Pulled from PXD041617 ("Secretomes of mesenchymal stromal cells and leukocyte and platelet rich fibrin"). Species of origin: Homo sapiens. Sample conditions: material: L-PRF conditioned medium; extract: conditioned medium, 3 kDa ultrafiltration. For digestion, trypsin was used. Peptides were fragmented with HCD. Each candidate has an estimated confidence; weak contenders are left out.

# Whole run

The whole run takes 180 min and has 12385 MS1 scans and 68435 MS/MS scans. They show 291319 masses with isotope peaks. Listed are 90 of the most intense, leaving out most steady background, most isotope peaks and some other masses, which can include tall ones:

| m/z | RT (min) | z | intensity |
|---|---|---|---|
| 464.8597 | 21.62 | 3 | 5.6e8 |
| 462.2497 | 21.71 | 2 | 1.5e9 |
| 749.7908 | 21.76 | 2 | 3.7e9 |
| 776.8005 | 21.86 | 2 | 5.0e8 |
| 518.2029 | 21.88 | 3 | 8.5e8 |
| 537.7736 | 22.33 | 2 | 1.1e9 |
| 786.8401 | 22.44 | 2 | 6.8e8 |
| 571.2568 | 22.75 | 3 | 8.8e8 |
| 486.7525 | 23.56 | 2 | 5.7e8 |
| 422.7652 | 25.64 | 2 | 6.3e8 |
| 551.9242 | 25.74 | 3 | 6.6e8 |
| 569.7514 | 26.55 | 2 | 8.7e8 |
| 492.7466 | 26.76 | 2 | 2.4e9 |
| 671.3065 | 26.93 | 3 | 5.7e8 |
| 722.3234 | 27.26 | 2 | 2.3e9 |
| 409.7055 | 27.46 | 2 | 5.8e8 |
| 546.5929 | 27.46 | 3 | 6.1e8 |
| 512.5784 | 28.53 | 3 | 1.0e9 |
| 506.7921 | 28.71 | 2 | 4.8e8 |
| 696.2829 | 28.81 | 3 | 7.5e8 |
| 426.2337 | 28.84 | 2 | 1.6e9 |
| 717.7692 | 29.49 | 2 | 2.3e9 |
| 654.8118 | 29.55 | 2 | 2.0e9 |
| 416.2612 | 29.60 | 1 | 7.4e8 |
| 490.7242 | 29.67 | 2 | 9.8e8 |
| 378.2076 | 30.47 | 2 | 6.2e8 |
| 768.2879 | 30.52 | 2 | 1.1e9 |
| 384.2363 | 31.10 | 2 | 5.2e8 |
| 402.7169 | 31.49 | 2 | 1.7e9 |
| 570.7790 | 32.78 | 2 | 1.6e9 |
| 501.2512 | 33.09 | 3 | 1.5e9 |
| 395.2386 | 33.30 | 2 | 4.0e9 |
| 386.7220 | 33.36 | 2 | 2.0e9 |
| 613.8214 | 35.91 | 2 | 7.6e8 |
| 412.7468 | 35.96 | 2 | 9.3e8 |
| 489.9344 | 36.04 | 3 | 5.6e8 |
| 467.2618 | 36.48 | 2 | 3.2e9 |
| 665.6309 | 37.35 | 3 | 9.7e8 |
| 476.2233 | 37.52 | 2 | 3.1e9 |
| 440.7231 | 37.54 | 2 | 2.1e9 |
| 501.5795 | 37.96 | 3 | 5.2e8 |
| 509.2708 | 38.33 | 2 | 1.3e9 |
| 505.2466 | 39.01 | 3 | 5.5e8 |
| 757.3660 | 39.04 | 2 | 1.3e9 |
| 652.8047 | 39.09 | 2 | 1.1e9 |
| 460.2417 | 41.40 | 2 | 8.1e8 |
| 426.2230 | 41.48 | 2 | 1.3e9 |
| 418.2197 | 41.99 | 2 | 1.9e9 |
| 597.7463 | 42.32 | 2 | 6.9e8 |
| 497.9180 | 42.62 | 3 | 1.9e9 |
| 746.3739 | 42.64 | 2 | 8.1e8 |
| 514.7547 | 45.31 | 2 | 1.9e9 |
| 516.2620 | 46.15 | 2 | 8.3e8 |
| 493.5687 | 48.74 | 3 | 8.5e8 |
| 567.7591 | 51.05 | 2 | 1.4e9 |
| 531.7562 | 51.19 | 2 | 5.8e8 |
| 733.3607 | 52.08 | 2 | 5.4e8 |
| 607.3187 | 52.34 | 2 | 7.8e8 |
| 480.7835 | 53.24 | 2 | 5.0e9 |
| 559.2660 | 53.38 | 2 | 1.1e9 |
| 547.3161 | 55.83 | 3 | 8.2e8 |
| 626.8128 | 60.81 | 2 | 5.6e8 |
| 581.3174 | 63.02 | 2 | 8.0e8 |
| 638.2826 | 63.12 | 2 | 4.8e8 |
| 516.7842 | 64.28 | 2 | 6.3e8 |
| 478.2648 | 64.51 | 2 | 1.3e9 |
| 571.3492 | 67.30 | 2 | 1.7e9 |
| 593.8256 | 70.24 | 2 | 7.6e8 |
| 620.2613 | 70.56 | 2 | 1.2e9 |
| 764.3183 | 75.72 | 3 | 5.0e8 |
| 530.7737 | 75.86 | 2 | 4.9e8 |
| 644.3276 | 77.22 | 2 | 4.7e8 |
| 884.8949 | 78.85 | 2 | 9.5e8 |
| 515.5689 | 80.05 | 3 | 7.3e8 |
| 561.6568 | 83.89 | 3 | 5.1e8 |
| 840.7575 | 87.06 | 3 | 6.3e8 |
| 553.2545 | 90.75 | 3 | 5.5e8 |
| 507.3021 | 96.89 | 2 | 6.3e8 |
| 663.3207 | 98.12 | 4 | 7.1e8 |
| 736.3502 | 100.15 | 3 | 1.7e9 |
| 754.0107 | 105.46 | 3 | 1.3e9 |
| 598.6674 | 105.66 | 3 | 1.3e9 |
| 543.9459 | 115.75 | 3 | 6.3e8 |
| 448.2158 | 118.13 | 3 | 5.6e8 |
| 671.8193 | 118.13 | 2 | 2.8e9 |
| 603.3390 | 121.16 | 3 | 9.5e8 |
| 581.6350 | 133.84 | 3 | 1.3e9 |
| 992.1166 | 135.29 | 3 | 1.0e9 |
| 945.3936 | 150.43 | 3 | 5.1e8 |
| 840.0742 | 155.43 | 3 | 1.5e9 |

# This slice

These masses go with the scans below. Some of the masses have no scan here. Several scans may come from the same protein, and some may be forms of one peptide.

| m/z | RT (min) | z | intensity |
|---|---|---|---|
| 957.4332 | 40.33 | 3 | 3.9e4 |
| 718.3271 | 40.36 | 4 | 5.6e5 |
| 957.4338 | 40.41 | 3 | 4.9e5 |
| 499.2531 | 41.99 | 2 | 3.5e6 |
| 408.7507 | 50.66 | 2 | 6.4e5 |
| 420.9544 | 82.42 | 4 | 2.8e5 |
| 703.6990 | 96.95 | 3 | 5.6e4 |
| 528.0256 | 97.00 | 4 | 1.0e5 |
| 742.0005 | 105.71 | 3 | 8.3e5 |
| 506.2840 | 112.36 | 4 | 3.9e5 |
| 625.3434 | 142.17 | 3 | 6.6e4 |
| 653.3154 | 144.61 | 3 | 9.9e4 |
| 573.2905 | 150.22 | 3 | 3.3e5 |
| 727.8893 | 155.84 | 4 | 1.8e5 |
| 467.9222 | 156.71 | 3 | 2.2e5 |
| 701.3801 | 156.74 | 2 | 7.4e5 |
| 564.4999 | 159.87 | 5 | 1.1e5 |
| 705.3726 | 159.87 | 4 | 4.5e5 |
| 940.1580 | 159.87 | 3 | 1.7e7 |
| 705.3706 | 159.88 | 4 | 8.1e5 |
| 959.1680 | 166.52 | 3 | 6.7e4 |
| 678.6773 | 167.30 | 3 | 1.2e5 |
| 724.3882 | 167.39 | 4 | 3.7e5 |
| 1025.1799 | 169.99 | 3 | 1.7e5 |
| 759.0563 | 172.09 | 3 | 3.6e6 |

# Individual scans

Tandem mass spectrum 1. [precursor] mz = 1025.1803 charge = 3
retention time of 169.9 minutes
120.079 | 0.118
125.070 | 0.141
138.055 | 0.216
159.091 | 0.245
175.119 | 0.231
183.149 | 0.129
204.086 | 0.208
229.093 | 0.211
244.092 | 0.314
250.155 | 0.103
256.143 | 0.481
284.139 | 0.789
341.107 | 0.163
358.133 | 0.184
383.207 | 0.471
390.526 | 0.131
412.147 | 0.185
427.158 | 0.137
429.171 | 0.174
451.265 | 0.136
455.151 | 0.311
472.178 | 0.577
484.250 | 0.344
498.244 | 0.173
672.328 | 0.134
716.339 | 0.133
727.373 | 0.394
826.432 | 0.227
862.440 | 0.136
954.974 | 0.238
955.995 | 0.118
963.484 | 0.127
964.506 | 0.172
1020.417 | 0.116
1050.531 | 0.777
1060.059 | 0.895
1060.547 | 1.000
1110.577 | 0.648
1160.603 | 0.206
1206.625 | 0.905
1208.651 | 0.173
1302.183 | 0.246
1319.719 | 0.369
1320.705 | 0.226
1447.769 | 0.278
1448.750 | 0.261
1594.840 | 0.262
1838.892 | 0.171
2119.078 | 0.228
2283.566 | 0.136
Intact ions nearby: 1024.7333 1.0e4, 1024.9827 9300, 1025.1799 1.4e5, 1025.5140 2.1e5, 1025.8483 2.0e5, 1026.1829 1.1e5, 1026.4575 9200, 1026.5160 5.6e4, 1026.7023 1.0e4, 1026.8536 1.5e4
Matches:
1. (carb)-AENNPWVTPIADQFQLGVSHVFEYIR	0.75
Annotation:
y1: 175.12
y3: 451.27
y5: 727.37
y6: 826.43
y8: 1050.53
y10: 1206.63
y11: 1319.72
y12: 1447.77
y13: 1594.84
y16++: 954.97
y18: 2119.08
y18++: 1060.06
y19++: 1110.58
b2: 244.09
b3: 358.13
b4: 472.18
b3-NH3: 341.11
b4-NH3: 455.15
internal NN: 229.09
internal PW-CO: 256.14
internal PW: 284.14
internal PWV: 383.21
Imm-F: 120.08
Imm-W: 159.09

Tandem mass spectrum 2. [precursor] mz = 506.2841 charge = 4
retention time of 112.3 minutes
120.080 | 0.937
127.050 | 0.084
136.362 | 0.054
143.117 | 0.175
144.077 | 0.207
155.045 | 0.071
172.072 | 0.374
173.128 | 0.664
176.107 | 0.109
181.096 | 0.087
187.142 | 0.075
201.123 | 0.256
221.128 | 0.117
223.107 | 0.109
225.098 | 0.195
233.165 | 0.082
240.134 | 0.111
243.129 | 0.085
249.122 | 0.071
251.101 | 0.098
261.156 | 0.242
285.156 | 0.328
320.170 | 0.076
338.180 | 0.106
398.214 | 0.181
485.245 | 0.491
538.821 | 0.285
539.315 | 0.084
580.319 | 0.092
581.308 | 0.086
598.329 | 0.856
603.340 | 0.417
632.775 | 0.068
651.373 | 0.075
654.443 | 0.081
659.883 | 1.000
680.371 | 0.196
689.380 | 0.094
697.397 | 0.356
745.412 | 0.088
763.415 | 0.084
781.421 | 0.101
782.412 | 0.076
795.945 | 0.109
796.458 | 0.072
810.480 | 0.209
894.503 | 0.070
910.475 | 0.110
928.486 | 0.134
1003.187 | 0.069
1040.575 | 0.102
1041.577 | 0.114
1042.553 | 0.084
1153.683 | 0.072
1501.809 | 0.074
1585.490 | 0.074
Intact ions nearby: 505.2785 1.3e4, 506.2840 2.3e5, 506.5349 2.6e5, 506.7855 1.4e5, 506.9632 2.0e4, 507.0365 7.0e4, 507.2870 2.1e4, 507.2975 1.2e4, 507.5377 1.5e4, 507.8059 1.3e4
Matches:
1. NGLFTLSHITQLVLSHNK	0.99
Annotation:
y2: 261.16
y3: 398.21
y4: 485.25
y4++: 243.13
y5: 598.33
y6: 697.40
y7: 810.48
y14++: 795.95
b2: 172.07
b3: 285.16
y5-H2O: 580.32
y5-NH3: 581.31
y6-NH3: 680.37
b2-NH3: 155.05
a2: 144.08
internal LS-CO: 173.13
internal LS: 201.12
internal FT-CO: 221.13
internal SH: 225.10
internal FT: 249.12
internal LSH-H2O: 320.17
internal LSH: 338.18
Imm-F: 120.08

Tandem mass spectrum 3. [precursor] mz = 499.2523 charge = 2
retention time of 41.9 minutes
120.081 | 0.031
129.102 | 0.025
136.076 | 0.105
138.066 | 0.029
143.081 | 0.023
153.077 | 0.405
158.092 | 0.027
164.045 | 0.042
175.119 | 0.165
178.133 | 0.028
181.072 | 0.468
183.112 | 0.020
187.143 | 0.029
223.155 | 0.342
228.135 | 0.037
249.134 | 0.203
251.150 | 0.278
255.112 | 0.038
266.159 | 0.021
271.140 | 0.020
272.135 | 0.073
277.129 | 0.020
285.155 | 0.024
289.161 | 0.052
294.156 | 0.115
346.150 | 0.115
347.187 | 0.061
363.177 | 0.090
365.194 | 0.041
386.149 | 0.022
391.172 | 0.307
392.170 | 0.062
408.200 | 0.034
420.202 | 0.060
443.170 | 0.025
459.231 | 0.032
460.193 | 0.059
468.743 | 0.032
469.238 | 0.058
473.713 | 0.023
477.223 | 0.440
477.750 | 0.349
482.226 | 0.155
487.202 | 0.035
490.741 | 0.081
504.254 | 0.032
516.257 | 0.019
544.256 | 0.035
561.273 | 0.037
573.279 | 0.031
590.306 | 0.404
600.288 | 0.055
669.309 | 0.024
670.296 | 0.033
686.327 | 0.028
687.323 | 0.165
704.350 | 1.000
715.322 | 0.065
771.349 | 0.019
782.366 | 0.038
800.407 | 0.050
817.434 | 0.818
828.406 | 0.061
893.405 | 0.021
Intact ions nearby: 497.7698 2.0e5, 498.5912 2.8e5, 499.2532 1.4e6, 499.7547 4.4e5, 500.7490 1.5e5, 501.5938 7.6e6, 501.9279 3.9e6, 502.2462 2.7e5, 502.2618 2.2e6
Matches:
1. (carb)-HLNLGMNR	0.90
Annotation:
y1: 175.12
y2: 289.16
y3: 420.20
y4: 477.22
y5: 590.31
y6: 704.35
y7: 817.43
b1: 181.07
b2: 294.16
b3: 408.20
y1-NH3: 158.09
y2-NH3: 272.14
y4-NH3: 460.19
y5-NH3: 573.28
y6-NH3: 687.32
y7-NH3: 800.41
b3-NH3: 391.17
b4-NH3: 504.25
b5-NH3: 561.27
a1: 153.08
a2: 266.16
p-NH3++: 490.74
internal LN: 228.14
internal NLG: 285.16

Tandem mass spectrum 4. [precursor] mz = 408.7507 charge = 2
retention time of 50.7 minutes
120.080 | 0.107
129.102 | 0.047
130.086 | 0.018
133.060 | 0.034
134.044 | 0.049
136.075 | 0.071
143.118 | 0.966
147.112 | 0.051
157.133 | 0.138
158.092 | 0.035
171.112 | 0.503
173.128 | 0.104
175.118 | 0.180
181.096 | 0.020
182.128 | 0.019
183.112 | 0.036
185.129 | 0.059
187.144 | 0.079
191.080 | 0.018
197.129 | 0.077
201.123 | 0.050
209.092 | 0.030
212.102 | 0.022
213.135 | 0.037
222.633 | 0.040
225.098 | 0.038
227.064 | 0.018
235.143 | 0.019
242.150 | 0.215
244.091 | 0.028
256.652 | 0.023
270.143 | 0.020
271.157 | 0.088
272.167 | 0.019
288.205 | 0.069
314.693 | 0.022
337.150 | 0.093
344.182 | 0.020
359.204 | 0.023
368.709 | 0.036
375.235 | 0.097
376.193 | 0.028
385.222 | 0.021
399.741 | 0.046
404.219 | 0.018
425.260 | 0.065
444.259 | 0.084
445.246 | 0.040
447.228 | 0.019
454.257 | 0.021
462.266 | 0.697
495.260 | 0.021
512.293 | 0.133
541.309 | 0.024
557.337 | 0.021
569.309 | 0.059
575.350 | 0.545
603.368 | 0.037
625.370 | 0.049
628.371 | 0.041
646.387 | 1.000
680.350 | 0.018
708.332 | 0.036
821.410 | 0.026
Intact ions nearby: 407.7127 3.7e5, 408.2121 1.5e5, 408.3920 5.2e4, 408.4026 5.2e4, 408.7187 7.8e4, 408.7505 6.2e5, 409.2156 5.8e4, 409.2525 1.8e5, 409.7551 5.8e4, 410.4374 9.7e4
Matches:
1. GLALSSLR	0.99
Annotation:
y1: 175.12
y2: 288.21
y3: 375.24
y4: 462.27
y5: 575.35
y6: 646.39
b2: 171.11
b3: 242.15
y1-NH3: 158.09
y4-H2O: 444.26
y4-H2O++: 222.63
y5-H2O: 557.34
y6-H2O: 628.37
y6-H2O++: 314.69
a2: 143.12
p-H2O++: 399.74
internal LA-CO: 157.13
internal LS-CO: 173.13
internal LS-H2O: 183.11
internal LA: 185.13
internal LS: 201.12

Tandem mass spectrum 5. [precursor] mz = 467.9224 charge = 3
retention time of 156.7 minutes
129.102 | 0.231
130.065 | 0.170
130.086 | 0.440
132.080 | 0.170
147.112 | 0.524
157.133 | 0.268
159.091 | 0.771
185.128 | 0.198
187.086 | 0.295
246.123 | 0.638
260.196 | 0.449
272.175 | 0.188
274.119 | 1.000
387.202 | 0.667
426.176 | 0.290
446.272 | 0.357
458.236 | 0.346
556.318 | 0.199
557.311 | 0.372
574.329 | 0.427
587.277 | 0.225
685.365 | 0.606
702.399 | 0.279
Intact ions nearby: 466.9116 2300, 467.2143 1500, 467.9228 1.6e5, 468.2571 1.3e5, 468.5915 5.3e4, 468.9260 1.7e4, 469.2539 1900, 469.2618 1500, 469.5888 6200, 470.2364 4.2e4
Matches:
1. SWLAELQQWLK	0.99
Annotation:
y1: 147.11
y2: 260.20
y3: 446.27
y4: 574.33
y5: 702.40
b2: 274.12
b3: 387.20
b4: 458.24
b5: 587.28
y1-H2O: 129.10
y1-NH3: 130.09
y4-NH3: 557.31
y5-NH3: 685.37
y9-NH3++: 556.32
a2: 246.12
internal LA-CO: 157.13
internal LA: 185.13
Imm-W: 159.09

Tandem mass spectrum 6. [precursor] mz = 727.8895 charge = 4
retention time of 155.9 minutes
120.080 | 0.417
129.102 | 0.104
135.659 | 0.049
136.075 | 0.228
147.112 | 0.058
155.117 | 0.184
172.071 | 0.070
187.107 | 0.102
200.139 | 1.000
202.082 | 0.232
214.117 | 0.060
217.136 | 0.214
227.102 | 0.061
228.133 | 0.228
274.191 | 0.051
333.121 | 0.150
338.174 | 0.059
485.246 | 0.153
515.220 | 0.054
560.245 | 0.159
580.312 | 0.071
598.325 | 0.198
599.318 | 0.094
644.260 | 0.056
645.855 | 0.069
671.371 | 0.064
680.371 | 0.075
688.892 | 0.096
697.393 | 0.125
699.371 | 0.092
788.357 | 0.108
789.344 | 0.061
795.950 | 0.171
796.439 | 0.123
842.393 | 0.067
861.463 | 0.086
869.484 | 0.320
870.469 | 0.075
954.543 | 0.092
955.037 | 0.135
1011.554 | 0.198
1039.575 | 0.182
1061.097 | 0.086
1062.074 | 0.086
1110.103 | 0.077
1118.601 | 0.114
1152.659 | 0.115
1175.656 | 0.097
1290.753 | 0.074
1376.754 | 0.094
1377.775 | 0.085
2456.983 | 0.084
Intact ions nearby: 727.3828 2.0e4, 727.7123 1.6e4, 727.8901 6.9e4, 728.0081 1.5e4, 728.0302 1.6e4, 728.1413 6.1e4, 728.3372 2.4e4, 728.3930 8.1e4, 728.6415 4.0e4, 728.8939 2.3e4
Against scan 2, this peptide measures about 886.42 Da heavier. Shared peaks include that scan's y4, y5, y6 and y14++.
Matches:
1. (cam)-GISNMLDVNGLFTLSHITQLVLSHNK	0.70
Annotation:
y1: 147.11
y4: 485.25
y5: 598.33
y6: 697.39
y9: 1039.58
y10: 1152.66
y12: 1376.75
y12++: 688.89
y14++: 795.95
y15++: 869.48
y17++: 954.54
y18++: 1011.55
y19++: 1061.10
y20++: 1118.60
y25++++: 699.37
b2: 228.13
b5: 560.25
b7: 788.36
y1-H2O: 129.10
y5-H2O: 580.31
y6-NH3: 680.37
y20-NH3++: 1110.10
a2: 200.14
internal NG: 172.07
internal SN: 202.08
internal VN: 214.12
internal SNM: 333.12
Imm-F: 120.08
y17++ M+1: 955.04

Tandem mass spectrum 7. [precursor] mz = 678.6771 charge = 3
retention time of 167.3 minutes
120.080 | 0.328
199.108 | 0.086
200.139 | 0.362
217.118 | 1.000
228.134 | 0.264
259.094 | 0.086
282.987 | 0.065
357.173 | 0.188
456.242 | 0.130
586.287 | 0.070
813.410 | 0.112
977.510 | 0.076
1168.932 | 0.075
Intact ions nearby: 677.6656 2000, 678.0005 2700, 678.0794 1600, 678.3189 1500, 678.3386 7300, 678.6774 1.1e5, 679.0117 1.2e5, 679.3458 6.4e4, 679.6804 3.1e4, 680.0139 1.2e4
Matches:
1. NLEVLNFFNNQIEELPT	0.90
Annotation:
y2: 217.12
b2: 228.13
b3: 357.17
b4: 456.24
b8: 977.51
y2-H2O: 199.11
b7-NH3: 813.41
a2: 200.14
internal EE: 259.09
Imm-F: 120.08

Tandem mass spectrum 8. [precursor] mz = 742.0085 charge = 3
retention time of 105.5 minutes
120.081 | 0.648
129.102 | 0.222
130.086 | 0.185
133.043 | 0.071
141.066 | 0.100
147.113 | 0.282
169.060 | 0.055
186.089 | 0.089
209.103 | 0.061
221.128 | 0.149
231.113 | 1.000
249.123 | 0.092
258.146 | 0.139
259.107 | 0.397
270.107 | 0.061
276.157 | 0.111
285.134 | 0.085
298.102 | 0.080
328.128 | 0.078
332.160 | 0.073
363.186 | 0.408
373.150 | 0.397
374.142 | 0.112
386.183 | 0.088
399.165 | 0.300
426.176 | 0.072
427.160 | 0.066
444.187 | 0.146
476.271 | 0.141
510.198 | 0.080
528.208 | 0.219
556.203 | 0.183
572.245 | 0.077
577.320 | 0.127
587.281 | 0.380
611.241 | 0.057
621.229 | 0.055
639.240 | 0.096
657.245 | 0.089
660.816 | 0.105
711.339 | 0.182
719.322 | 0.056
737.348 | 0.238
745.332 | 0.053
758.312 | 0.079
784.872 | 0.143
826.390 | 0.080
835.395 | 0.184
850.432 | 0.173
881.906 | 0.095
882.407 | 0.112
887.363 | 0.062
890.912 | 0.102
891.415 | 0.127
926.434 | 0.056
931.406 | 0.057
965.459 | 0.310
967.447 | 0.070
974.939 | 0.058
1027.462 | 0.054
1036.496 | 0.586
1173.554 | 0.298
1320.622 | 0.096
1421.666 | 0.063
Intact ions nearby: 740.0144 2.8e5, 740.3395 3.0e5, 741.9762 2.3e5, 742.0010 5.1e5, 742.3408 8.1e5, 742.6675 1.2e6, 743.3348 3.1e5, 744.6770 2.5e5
Matches: unidentified

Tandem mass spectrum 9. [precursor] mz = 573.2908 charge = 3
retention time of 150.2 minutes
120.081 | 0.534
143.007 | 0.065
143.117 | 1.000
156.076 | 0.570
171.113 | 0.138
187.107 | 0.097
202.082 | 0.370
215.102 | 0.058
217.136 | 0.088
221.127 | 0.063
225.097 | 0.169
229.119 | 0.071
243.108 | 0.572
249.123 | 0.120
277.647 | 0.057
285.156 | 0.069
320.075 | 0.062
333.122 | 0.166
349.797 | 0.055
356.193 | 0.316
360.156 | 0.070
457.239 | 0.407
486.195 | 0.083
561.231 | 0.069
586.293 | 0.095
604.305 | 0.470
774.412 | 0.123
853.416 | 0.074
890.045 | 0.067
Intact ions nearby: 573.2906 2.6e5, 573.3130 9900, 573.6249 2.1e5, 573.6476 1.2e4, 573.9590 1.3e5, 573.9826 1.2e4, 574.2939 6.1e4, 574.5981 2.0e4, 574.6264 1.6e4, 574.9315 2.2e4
Matches:
1. GISNMLDVNGLFTLSH	0.90
Annotation:
y1: 156.08
y2: 243.11
y3: 356.19
y4: 457.24
y5: 604.31
y7: 774.41
b2: 171.11
y2-H2O: 225.10
y5-H2O: 586.29
b5-NH3: 486.20
a2: 143.12
internal DV-CO: 187.11
internal SN: 202.08
internal DV: 215.10
internal FT-CO: 221.13
internal LD: 229.12
internal FT: 249.12
internal NGL: 285.16
internal SNM: 333.12
internal MLD: 360.16
Imm-F: 120.08

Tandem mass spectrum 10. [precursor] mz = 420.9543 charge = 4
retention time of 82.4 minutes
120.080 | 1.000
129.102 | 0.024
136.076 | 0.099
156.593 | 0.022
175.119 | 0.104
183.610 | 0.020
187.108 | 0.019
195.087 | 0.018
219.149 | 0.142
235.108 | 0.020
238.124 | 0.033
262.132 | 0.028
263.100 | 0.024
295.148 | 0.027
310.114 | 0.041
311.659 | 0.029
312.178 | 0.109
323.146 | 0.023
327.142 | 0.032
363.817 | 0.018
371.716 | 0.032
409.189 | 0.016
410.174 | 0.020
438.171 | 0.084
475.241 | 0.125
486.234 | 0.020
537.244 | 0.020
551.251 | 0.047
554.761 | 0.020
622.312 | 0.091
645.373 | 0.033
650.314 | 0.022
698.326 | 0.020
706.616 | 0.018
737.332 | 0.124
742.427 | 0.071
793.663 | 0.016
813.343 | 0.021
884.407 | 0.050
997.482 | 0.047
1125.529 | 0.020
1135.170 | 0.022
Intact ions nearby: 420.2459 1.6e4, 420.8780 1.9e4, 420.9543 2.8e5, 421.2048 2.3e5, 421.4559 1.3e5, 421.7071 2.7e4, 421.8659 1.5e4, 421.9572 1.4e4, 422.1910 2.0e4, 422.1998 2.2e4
Matches:
1. FVDGHQLFDFYHR	0.99
Annotation:
y1: 175.12
y2: 312.18
y2++: 156.59
y3: 475.24
y3++: 238.12
y4: 622.31
y4++: 311.66
y5: 737.33
y6: 884.41
y7: 997.48
y2-NH3: 295.15
y8-NH3++: 554.76
a2: 219.15
internal GH: 195.09
internal DGH: 310.11
internal GHQ: 323.15
internal FDF: 410.17
internal DGHQ: 438.17
Imm-F: 120.08
Imm-Y: 136.08

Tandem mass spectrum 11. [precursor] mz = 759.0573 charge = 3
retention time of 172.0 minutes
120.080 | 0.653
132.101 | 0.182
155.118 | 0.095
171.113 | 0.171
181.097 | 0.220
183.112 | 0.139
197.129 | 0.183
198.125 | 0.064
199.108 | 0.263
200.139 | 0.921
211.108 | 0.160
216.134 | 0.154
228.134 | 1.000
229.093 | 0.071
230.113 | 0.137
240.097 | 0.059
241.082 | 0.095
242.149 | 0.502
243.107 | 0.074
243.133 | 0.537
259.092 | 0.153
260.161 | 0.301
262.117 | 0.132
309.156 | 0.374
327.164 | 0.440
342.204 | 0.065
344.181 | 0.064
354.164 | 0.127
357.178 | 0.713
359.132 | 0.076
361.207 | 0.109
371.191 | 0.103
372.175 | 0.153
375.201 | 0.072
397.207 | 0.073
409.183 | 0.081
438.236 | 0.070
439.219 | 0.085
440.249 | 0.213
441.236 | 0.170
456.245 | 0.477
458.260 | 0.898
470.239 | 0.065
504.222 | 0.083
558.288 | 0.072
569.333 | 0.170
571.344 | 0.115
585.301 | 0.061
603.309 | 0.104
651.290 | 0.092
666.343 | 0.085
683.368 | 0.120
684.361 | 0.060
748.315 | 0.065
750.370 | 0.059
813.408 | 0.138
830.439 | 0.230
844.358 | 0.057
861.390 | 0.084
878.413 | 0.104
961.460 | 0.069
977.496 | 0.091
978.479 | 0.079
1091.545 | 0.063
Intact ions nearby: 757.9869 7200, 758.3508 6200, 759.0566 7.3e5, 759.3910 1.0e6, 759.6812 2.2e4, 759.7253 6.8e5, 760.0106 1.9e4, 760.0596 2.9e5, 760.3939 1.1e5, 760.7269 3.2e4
Against scan 7, the neutral mass is about 241.14 Da heavier. Recurring here: that scan's b2, b3, b4 and b8. Moved by the same mass: scan 7's y2 to 458.26 (y4 here).
Matches:
1. NLEVLNFFNNQIEELPTQI	0.99
Annotation:
y1: 132.10
y2: 260.16
y3: 361.21
y4: 458.26
y5: 571.34
b2: 228.13
b3: 357.18
b4: 456.25
b5: 569.33
b6: 683.37
b7: 830.44
b8: 977.50
b9: 1091.55
y2-H2O: 242.15
y2-NH3: 243.13
y3-NH3: 344.18
y4-H2O: 440.25
y4-NH3: 441.24
b2-NH3: 211.11
b4-H2O: 438.24
b4-NH3: 439.22
b6-NH3: 666.34
b7-NH3: 813.41
a2: 200.14
internal PT-CO: 171.11
internal PT-H2O: 181.10
internal PT: 199.11
internal NN: 229.09
internal TQ: 230.11
internal EE-H2O: 241.08
internal NQ: 243.11
internal EE: 259.09
internal NF: 262.12
internal PTQ-H2O: 309.16
internal PTQ: 327.16
internal LEV: 342.20
internal IEE-H2O: 354.16
internal QIE: 371.19
internal IEE: 372.18
internal LNF: 375.20
internal NFF: 409.18
internal FNNQ: 504.22
Imm-F: 120.08

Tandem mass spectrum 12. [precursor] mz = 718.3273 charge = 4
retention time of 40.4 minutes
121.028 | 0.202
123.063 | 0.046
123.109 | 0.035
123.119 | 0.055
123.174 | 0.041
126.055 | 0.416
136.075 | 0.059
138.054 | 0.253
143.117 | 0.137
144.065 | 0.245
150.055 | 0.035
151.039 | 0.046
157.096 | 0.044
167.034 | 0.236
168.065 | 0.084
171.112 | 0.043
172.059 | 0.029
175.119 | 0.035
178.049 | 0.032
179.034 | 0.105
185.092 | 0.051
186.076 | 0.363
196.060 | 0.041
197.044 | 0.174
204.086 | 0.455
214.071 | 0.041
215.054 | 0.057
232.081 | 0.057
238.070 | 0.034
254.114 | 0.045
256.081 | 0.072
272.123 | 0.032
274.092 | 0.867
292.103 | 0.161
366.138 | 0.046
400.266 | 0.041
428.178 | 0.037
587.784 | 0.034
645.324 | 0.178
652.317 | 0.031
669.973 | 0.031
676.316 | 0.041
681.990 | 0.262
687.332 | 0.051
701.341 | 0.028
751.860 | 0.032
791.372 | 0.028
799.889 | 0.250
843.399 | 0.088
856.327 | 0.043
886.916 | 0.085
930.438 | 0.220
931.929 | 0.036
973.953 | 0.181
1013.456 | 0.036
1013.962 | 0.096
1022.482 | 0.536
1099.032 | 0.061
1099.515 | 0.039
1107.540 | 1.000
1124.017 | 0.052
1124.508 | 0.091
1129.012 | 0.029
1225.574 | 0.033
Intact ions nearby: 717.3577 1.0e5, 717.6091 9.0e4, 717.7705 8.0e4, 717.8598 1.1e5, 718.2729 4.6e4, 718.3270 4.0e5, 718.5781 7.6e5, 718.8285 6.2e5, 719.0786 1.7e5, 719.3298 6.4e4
Matches:
1. AVPSSSSPQAQALTEDGRPC(cam)R plus O-linked sugar of composition HexNAc1Hex1NeuAc1 (+656.228 Da), site not determined	0.90
Annotation:
y1: 175.12
y5: 645.32
y10++: 587.78
y12++: 687.33
y14++: 799.89
y15++: 843.40
y16++: 886.92
y17++: 930.44
y18++: 973.95
y19++: 1022.48
y19+++: 681.99
b2: 171.11
y14-NH3++: 791.37
y19-NH3++: 1013.96
a2: 143.12
HexNAc fragment oxonium: 138.05
HexNAc fragment oxonium: 144.07
HexNAc-2H2O oxonium: 168.07
HexNAc-H2O oxonium: 186.08
HexNAc oxonium: 204.09
NeuAc-H2O oxonium: 274.09
NeuAc oxonium: 292.10
HexHexNAc oxonium: 366.14
Y0++: 1107.54
internal PS-CO: 157.10
internal PS: 185.09
internal PSS-H2O: 254.11
internal PSS: 272.12

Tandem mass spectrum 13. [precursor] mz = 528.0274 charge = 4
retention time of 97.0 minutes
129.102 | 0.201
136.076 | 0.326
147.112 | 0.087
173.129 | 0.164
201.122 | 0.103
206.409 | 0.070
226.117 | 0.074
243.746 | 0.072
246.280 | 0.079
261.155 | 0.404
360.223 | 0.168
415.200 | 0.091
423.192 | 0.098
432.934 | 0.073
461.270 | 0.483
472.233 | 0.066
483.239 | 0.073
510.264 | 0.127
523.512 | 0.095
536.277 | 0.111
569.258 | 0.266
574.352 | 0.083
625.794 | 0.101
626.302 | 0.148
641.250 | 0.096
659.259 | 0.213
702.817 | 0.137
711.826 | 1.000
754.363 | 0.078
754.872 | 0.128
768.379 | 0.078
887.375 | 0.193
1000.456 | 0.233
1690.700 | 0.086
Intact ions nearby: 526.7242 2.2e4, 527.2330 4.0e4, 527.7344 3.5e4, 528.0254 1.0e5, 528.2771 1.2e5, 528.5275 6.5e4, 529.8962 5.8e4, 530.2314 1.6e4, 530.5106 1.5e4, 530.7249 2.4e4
Matches:
1. EREEDIDLHLGDILTVNK	0.99
Annotation:
y1: 147.11
y2: 261.16
y3: 360.22
y4: 461.27
y5: 574.35
b5: 659.26
b7: 887.38
b8: 1000.46
b9++: 569.26
b10++: 625.79
b12++: 711.83
b13++: 768.38
y1-H2O: 129.10
b5-H2O: 641.25
b12-H2O++: 702.82
internal TV-CO: 173.13
internal TV: 201.12

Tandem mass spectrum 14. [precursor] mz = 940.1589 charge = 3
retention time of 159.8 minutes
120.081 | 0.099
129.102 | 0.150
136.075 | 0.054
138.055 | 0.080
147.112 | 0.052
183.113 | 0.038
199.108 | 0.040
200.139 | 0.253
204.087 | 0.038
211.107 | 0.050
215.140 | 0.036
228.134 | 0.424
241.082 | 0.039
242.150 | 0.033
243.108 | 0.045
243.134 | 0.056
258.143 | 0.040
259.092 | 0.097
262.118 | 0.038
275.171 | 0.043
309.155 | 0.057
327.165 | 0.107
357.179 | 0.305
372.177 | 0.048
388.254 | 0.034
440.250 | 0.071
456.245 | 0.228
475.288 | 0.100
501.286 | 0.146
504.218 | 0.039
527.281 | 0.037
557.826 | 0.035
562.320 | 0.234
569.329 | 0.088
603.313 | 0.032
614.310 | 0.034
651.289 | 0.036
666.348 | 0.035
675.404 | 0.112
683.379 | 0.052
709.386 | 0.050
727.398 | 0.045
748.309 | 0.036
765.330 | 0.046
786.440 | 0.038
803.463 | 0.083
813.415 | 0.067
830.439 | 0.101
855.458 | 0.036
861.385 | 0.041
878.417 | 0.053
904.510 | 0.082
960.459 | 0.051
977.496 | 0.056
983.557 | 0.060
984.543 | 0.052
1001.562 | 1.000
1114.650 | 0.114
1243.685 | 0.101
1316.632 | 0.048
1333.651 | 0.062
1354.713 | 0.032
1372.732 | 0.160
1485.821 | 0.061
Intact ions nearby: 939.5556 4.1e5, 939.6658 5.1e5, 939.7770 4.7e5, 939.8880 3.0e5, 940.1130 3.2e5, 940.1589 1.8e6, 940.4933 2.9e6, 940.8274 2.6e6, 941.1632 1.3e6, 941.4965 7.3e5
Against scan 11, the neutral mass is about 543.30 Da heavier. The peaks in common include scan 11's b2, b3, b4, b5, b6 and b7. Moved by the same mass: that scan's y1 to 675.40 (y6 here), y2 to 803.46 (y7 here), y3 to 904.51 (y8 here), y4 to 1001.56 (y9 here), y5 to 1114.65 (y10 here).
Matches:
1. NLEVLNFFNNQIEELPTQISSLQK	0.99
Annotation:
y1: 147.11
y2: 275.17
y3: 388.25
y4: 475.29
y5: 562.32
y6: 675.40
y7: 803.46
y8: 904.51
y9: 1001.56
y9++: 501.29
y10: 1114.65
y10++: 557.83
y11: 1243.69
y12: 1372.73
y13: 1485.82
b2: 228.13
b3: 357.18
b4: 456.25
b5: 569.33
b6: 683.38
b7: 830.44
b11: 1333.65
y1-H2O: 129.10
y2-NH3: 258.14
y7-NH3: 786.44
y9-H2O: 983.56
y9-NH3: 984.54
y12-H2O: 1354.71
y15-H2O++: 855.46
b2-NH3: 211.11
b6-NH3: 666.35
b7-NH3: 813.42
b11-NH3: 1316.63
a2: 200.14
internal PT: 199.11
internal LE-CO: 215.14
internal EE-H2O: 241.08
internal QI: 242.15
internal NQ: 243.11
internal LE: 243.13
internal EE: 259.09
internal NF: 262.12
internal PTQ-H2O: 309.16
internal PTQ: 327.17
internal IEE: 372.18
internal LPTQ: 440.25
internal FNNQ: 504.22
internal PTQIS: 527.28
internal PTQISS: 614.31
Imm-F: 120.08

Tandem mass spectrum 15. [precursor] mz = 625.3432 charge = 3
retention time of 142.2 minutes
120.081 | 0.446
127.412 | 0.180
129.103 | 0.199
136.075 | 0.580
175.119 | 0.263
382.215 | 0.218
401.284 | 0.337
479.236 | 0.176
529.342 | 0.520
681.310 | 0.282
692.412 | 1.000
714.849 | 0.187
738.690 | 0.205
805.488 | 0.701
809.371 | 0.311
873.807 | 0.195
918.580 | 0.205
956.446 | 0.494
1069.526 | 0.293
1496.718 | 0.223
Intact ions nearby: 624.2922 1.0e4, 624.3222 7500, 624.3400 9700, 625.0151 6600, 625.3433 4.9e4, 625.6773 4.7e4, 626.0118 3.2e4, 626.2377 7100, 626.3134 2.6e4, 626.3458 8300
Matches:
1. LTDDHVQFLIYQILR	0.99
Annotation:
y1: 175.12
y3: 401.28
y4: 529.34
y5: 692.41
y6: 805.49
y7: 918.58
b6: 681.31
b7: 809.37
b8: 956.45
b9: 1069.53
Imm-F: 120.08
Imm-Y: 136.08

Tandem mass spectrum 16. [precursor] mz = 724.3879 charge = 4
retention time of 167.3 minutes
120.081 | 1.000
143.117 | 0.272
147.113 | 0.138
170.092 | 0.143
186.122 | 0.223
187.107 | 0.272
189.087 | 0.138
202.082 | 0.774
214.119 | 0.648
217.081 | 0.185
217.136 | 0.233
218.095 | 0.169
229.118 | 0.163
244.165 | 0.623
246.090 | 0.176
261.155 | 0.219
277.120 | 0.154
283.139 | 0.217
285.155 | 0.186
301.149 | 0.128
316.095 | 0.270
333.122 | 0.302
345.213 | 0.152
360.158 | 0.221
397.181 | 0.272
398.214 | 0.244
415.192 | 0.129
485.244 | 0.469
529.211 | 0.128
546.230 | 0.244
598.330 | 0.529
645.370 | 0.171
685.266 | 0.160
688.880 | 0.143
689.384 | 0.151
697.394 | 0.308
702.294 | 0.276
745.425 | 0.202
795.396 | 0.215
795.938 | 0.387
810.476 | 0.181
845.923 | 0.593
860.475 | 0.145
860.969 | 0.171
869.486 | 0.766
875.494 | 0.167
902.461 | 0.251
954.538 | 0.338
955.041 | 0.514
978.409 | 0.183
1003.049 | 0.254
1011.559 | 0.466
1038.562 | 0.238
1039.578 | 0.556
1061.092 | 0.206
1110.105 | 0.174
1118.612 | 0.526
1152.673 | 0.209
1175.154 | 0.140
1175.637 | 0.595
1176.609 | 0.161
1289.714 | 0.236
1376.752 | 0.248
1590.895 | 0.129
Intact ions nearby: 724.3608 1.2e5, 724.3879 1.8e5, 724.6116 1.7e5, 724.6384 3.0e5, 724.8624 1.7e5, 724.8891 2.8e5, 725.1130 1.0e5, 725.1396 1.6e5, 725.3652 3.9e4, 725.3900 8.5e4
Relative to scan 2, this peptide measures about 872.42 Da heavier. Recurring here: that scan's y2, y3, y4, y5, y6, y7 and y14++.
Matches:
1. (carb)-GISNMLDVNGLFTLSHITQLVLSHNK	0.75
Annotation:
y1: 147.11
y2: 261.16
y3: 398.21
y4: 485.24
y5: 598.33
y6: 697.39
y7: 810.48
y9: 1039.58
y10: 1152.67
y11: 1289.71
y11++: 645.37
y12: 1376.75
y12++: 688.88
y13++: 745.43
y14: 1590.90
y14++: 795.94
y15++: 869.49
y17++: 954.54
y18++: 1011.56
y19++: 1061.09
y20++: 1118.61
y21++: 1175.15
b2: 214.12
b3: 301.15
b4: 415.19
b5: 546.23
y15-H2O++: 860.48
y15-NH3++: 860.97
y18-NH3++: 1003.05
y20-NH3++: 1110.11
b3-H2O: 283.14
b4-H2O: 397.18
b5-NH3: 529.21
a2: 186.12
internal SN: 202.08
internal NM-CO: 218.10
internal LD: 229.12
internal NM: 246.09
internal NGL: 285.16
internal SNM: 333.12
internal MLD: 360.16
Imm-F: 120.08
y12++ M+1: 689.38
y17++ M+1: 955.04

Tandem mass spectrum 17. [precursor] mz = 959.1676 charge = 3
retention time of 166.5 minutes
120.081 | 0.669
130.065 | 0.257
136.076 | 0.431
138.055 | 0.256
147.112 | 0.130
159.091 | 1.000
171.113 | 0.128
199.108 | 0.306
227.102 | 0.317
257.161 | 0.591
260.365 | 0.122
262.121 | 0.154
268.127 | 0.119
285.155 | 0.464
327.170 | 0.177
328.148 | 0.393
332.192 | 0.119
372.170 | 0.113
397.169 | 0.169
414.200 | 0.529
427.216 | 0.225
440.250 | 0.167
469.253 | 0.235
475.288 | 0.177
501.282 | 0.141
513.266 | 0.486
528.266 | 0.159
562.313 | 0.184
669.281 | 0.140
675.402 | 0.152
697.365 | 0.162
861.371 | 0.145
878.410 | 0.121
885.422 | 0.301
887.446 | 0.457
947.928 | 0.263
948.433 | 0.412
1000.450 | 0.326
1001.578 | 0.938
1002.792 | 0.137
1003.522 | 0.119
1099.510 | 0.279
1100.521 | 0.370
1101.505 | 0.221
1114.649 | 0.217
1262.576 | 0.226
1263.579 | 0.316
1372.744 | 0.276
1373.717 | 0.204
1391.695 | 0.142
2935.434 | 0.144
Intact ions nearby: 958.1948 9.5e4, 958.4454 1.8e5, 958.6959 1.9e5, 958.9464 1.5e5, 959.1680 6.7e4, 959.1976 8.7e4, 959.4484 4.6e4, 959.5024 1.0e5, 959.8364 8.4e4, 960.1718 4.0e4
Matches:
1. (cam)-NLEVLNFFNNQIEELPTQISSLQK	0.35
Annotation:
y1: 147.11
y4: 475.29
y5: 562.31
y6: 675.40
y9: 1001.58
y9++: 501.28
y10: 1114.65
y12: 1372.74
b2: 285.16
b3: 414.20
b4: 513.27
b7: 887.45
b2-NH3: 268.13
b3-NH3: 397.17
a2: 257.16
internal LPTQ: 440.25
Imm-F: 120.08

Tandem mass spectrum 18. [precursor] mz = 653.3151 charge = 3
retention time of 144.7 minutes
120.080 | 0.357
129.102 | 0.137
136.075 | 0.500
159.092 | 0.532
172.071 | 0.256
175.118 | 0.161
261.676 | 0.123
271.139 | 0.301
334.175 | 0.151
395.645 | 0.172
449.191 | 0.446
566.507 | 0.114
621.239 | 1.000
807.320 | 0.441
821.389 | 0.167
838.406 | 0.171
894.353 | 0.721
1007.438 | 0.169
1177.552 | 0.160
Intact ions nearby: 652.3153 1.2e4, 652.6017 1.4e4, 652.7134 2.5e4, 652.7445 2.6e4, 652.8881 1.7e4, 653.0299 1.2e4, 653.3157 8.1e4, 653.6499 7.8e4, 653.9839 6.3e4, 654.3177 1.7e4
Matches:
1. NGVAYLYGIISWGDGC(cam)GR	0.99
Annotation:
y1: 175.12
y4: 449.19
y6: 621.24
y7: 807.32
y8: 894.35
y9: 1007.44
y11: 1177.55
b2: 172.07
b3: 271.14
b8: 838.41
y7-NH3++: 395.65
b8-NH3: 821.39
internal VAY: 334.18
Imm-Y: 136.08
Imm-W: 159.09

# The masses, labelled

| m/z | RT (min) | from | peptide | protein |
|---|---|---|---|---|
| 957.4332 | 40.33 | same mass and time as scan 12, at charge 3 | AVPSSSSPQAQALTEDGRPC(cam)R, carrying O-linked sugar of composition HexNAc1Hex1NeuAc1 (+656.228 Da) at an undetermined site | HGFAC |
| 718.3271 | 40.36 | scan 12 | AVPSSSSPQAQALTEDGRPC(cam)R + O-linked sugar of composition HexNAc1Hex1NeuAc1 (+656.228 Da) (site open) | HGFAC |
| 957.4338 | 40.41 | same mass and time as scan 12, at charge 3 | AVPSSSSPQAQALTEDGRPC(cam)R and O-linked sugar of composition HexNAc1Hex1NeuAc1 (+656.228 Da), position not fixed by the fragments | HGFAC |
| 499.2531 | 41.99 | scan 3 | (carb)-HLNLGMNR | RSU1 |
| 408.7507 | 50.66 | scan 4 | GLALSSLR | CD14 |
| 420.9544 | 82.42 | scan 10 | FVDGHQLFDFYHR | LGALSL |
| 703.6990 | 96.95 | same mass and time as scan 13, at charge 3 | EREEDIDLHLGDILTVNK | PIK3R1 |
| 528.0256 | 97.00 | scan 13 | EREEDIDLHLGDILTVNK | PIK3R1 |
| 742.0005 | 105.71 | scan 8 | unlabelled | - |
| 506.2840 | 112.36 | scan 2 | NGLFTLSHITQLVLSHNK | RSU1 |
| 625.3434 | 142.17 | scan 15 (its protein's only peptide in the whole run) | LTDDHVQFLIYQILR | MAPK14 (rests on one peptide) |
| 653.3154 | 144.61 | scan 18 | NGVAYLYGIISWGDGC(cam)GR | HGFAC |
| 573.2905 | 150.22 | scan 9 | GISNMLDVNGLFTLSH | RSU1 |
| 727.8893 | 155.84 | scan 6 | (cam)-GISNMLDVNGLFTLSHITQLVLSHNK (uncertain) | RSU1, if the peptide is right |
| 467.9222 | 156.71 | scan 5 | SWLAELQQWLK | CD14 |
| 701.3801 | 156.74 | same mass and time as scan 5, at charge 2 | SWLAELQQWLK | CD14 |
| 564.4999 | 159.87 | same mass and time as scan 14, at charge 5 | NLEVLNFFNNQIEELPTQISSLQK | RSU1 |
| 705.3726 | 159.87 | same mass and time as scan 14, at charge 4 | NLEVLNFFNNQIEELPTQISSLQK | RSU1 |
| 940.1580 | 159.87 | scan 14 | NLEVLNFFNNQIEELPTQISSLQK | RSU1 |
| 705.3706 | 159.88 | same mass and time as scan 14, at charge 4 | NLEVLNFFNNQIEELPTQISSLQK | RSU1 |
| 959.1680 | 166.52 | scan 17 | (cam)-NLEVLNFFNNQIEELPTQISSLQK (only a guess) | RSU1, if the peptide is right |
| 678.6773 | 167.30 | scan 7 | NLEVLNFFNNQIEELPT | RSU1 |
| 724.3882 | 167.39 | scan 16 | (carb)-GISNMLDVNGLFTLSHITQLVLSHNK (uncertain) | RSU1, if the peptide is right |
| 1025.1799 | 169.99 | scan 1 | (carb)-AENNPWVTPIADQFQLGVSHVFEYIR (uncertain) | RSU1, if the peptide is right |
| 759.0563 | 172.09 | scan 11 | NLEVLNFFNNQIEELPTQI | RSU1 |

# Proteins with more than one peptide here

- Scans 2, 3, 7, 9, 11 and 14: 6 peptides of Ras suppressor protein 1 (RSU1, Q15404). These scans cover residues 26-51, 64-87 and 90-97 of its 277 residues. Scans 1, 6, 16 and 17 may belong here too.
- Scans 4 and 5: 2 peptides of Monocyte differentiation antigen CD14 (CD14, P08571). These scans cover residues 141-148 and 159-169 of its 375 residues.
- Scans 12 and 18: 2 peptides of Hepatocyte growth factor activator serine protease (HGFAC, Q04756). These scans cover residues 89-109 and 607-624 of its 655 residues.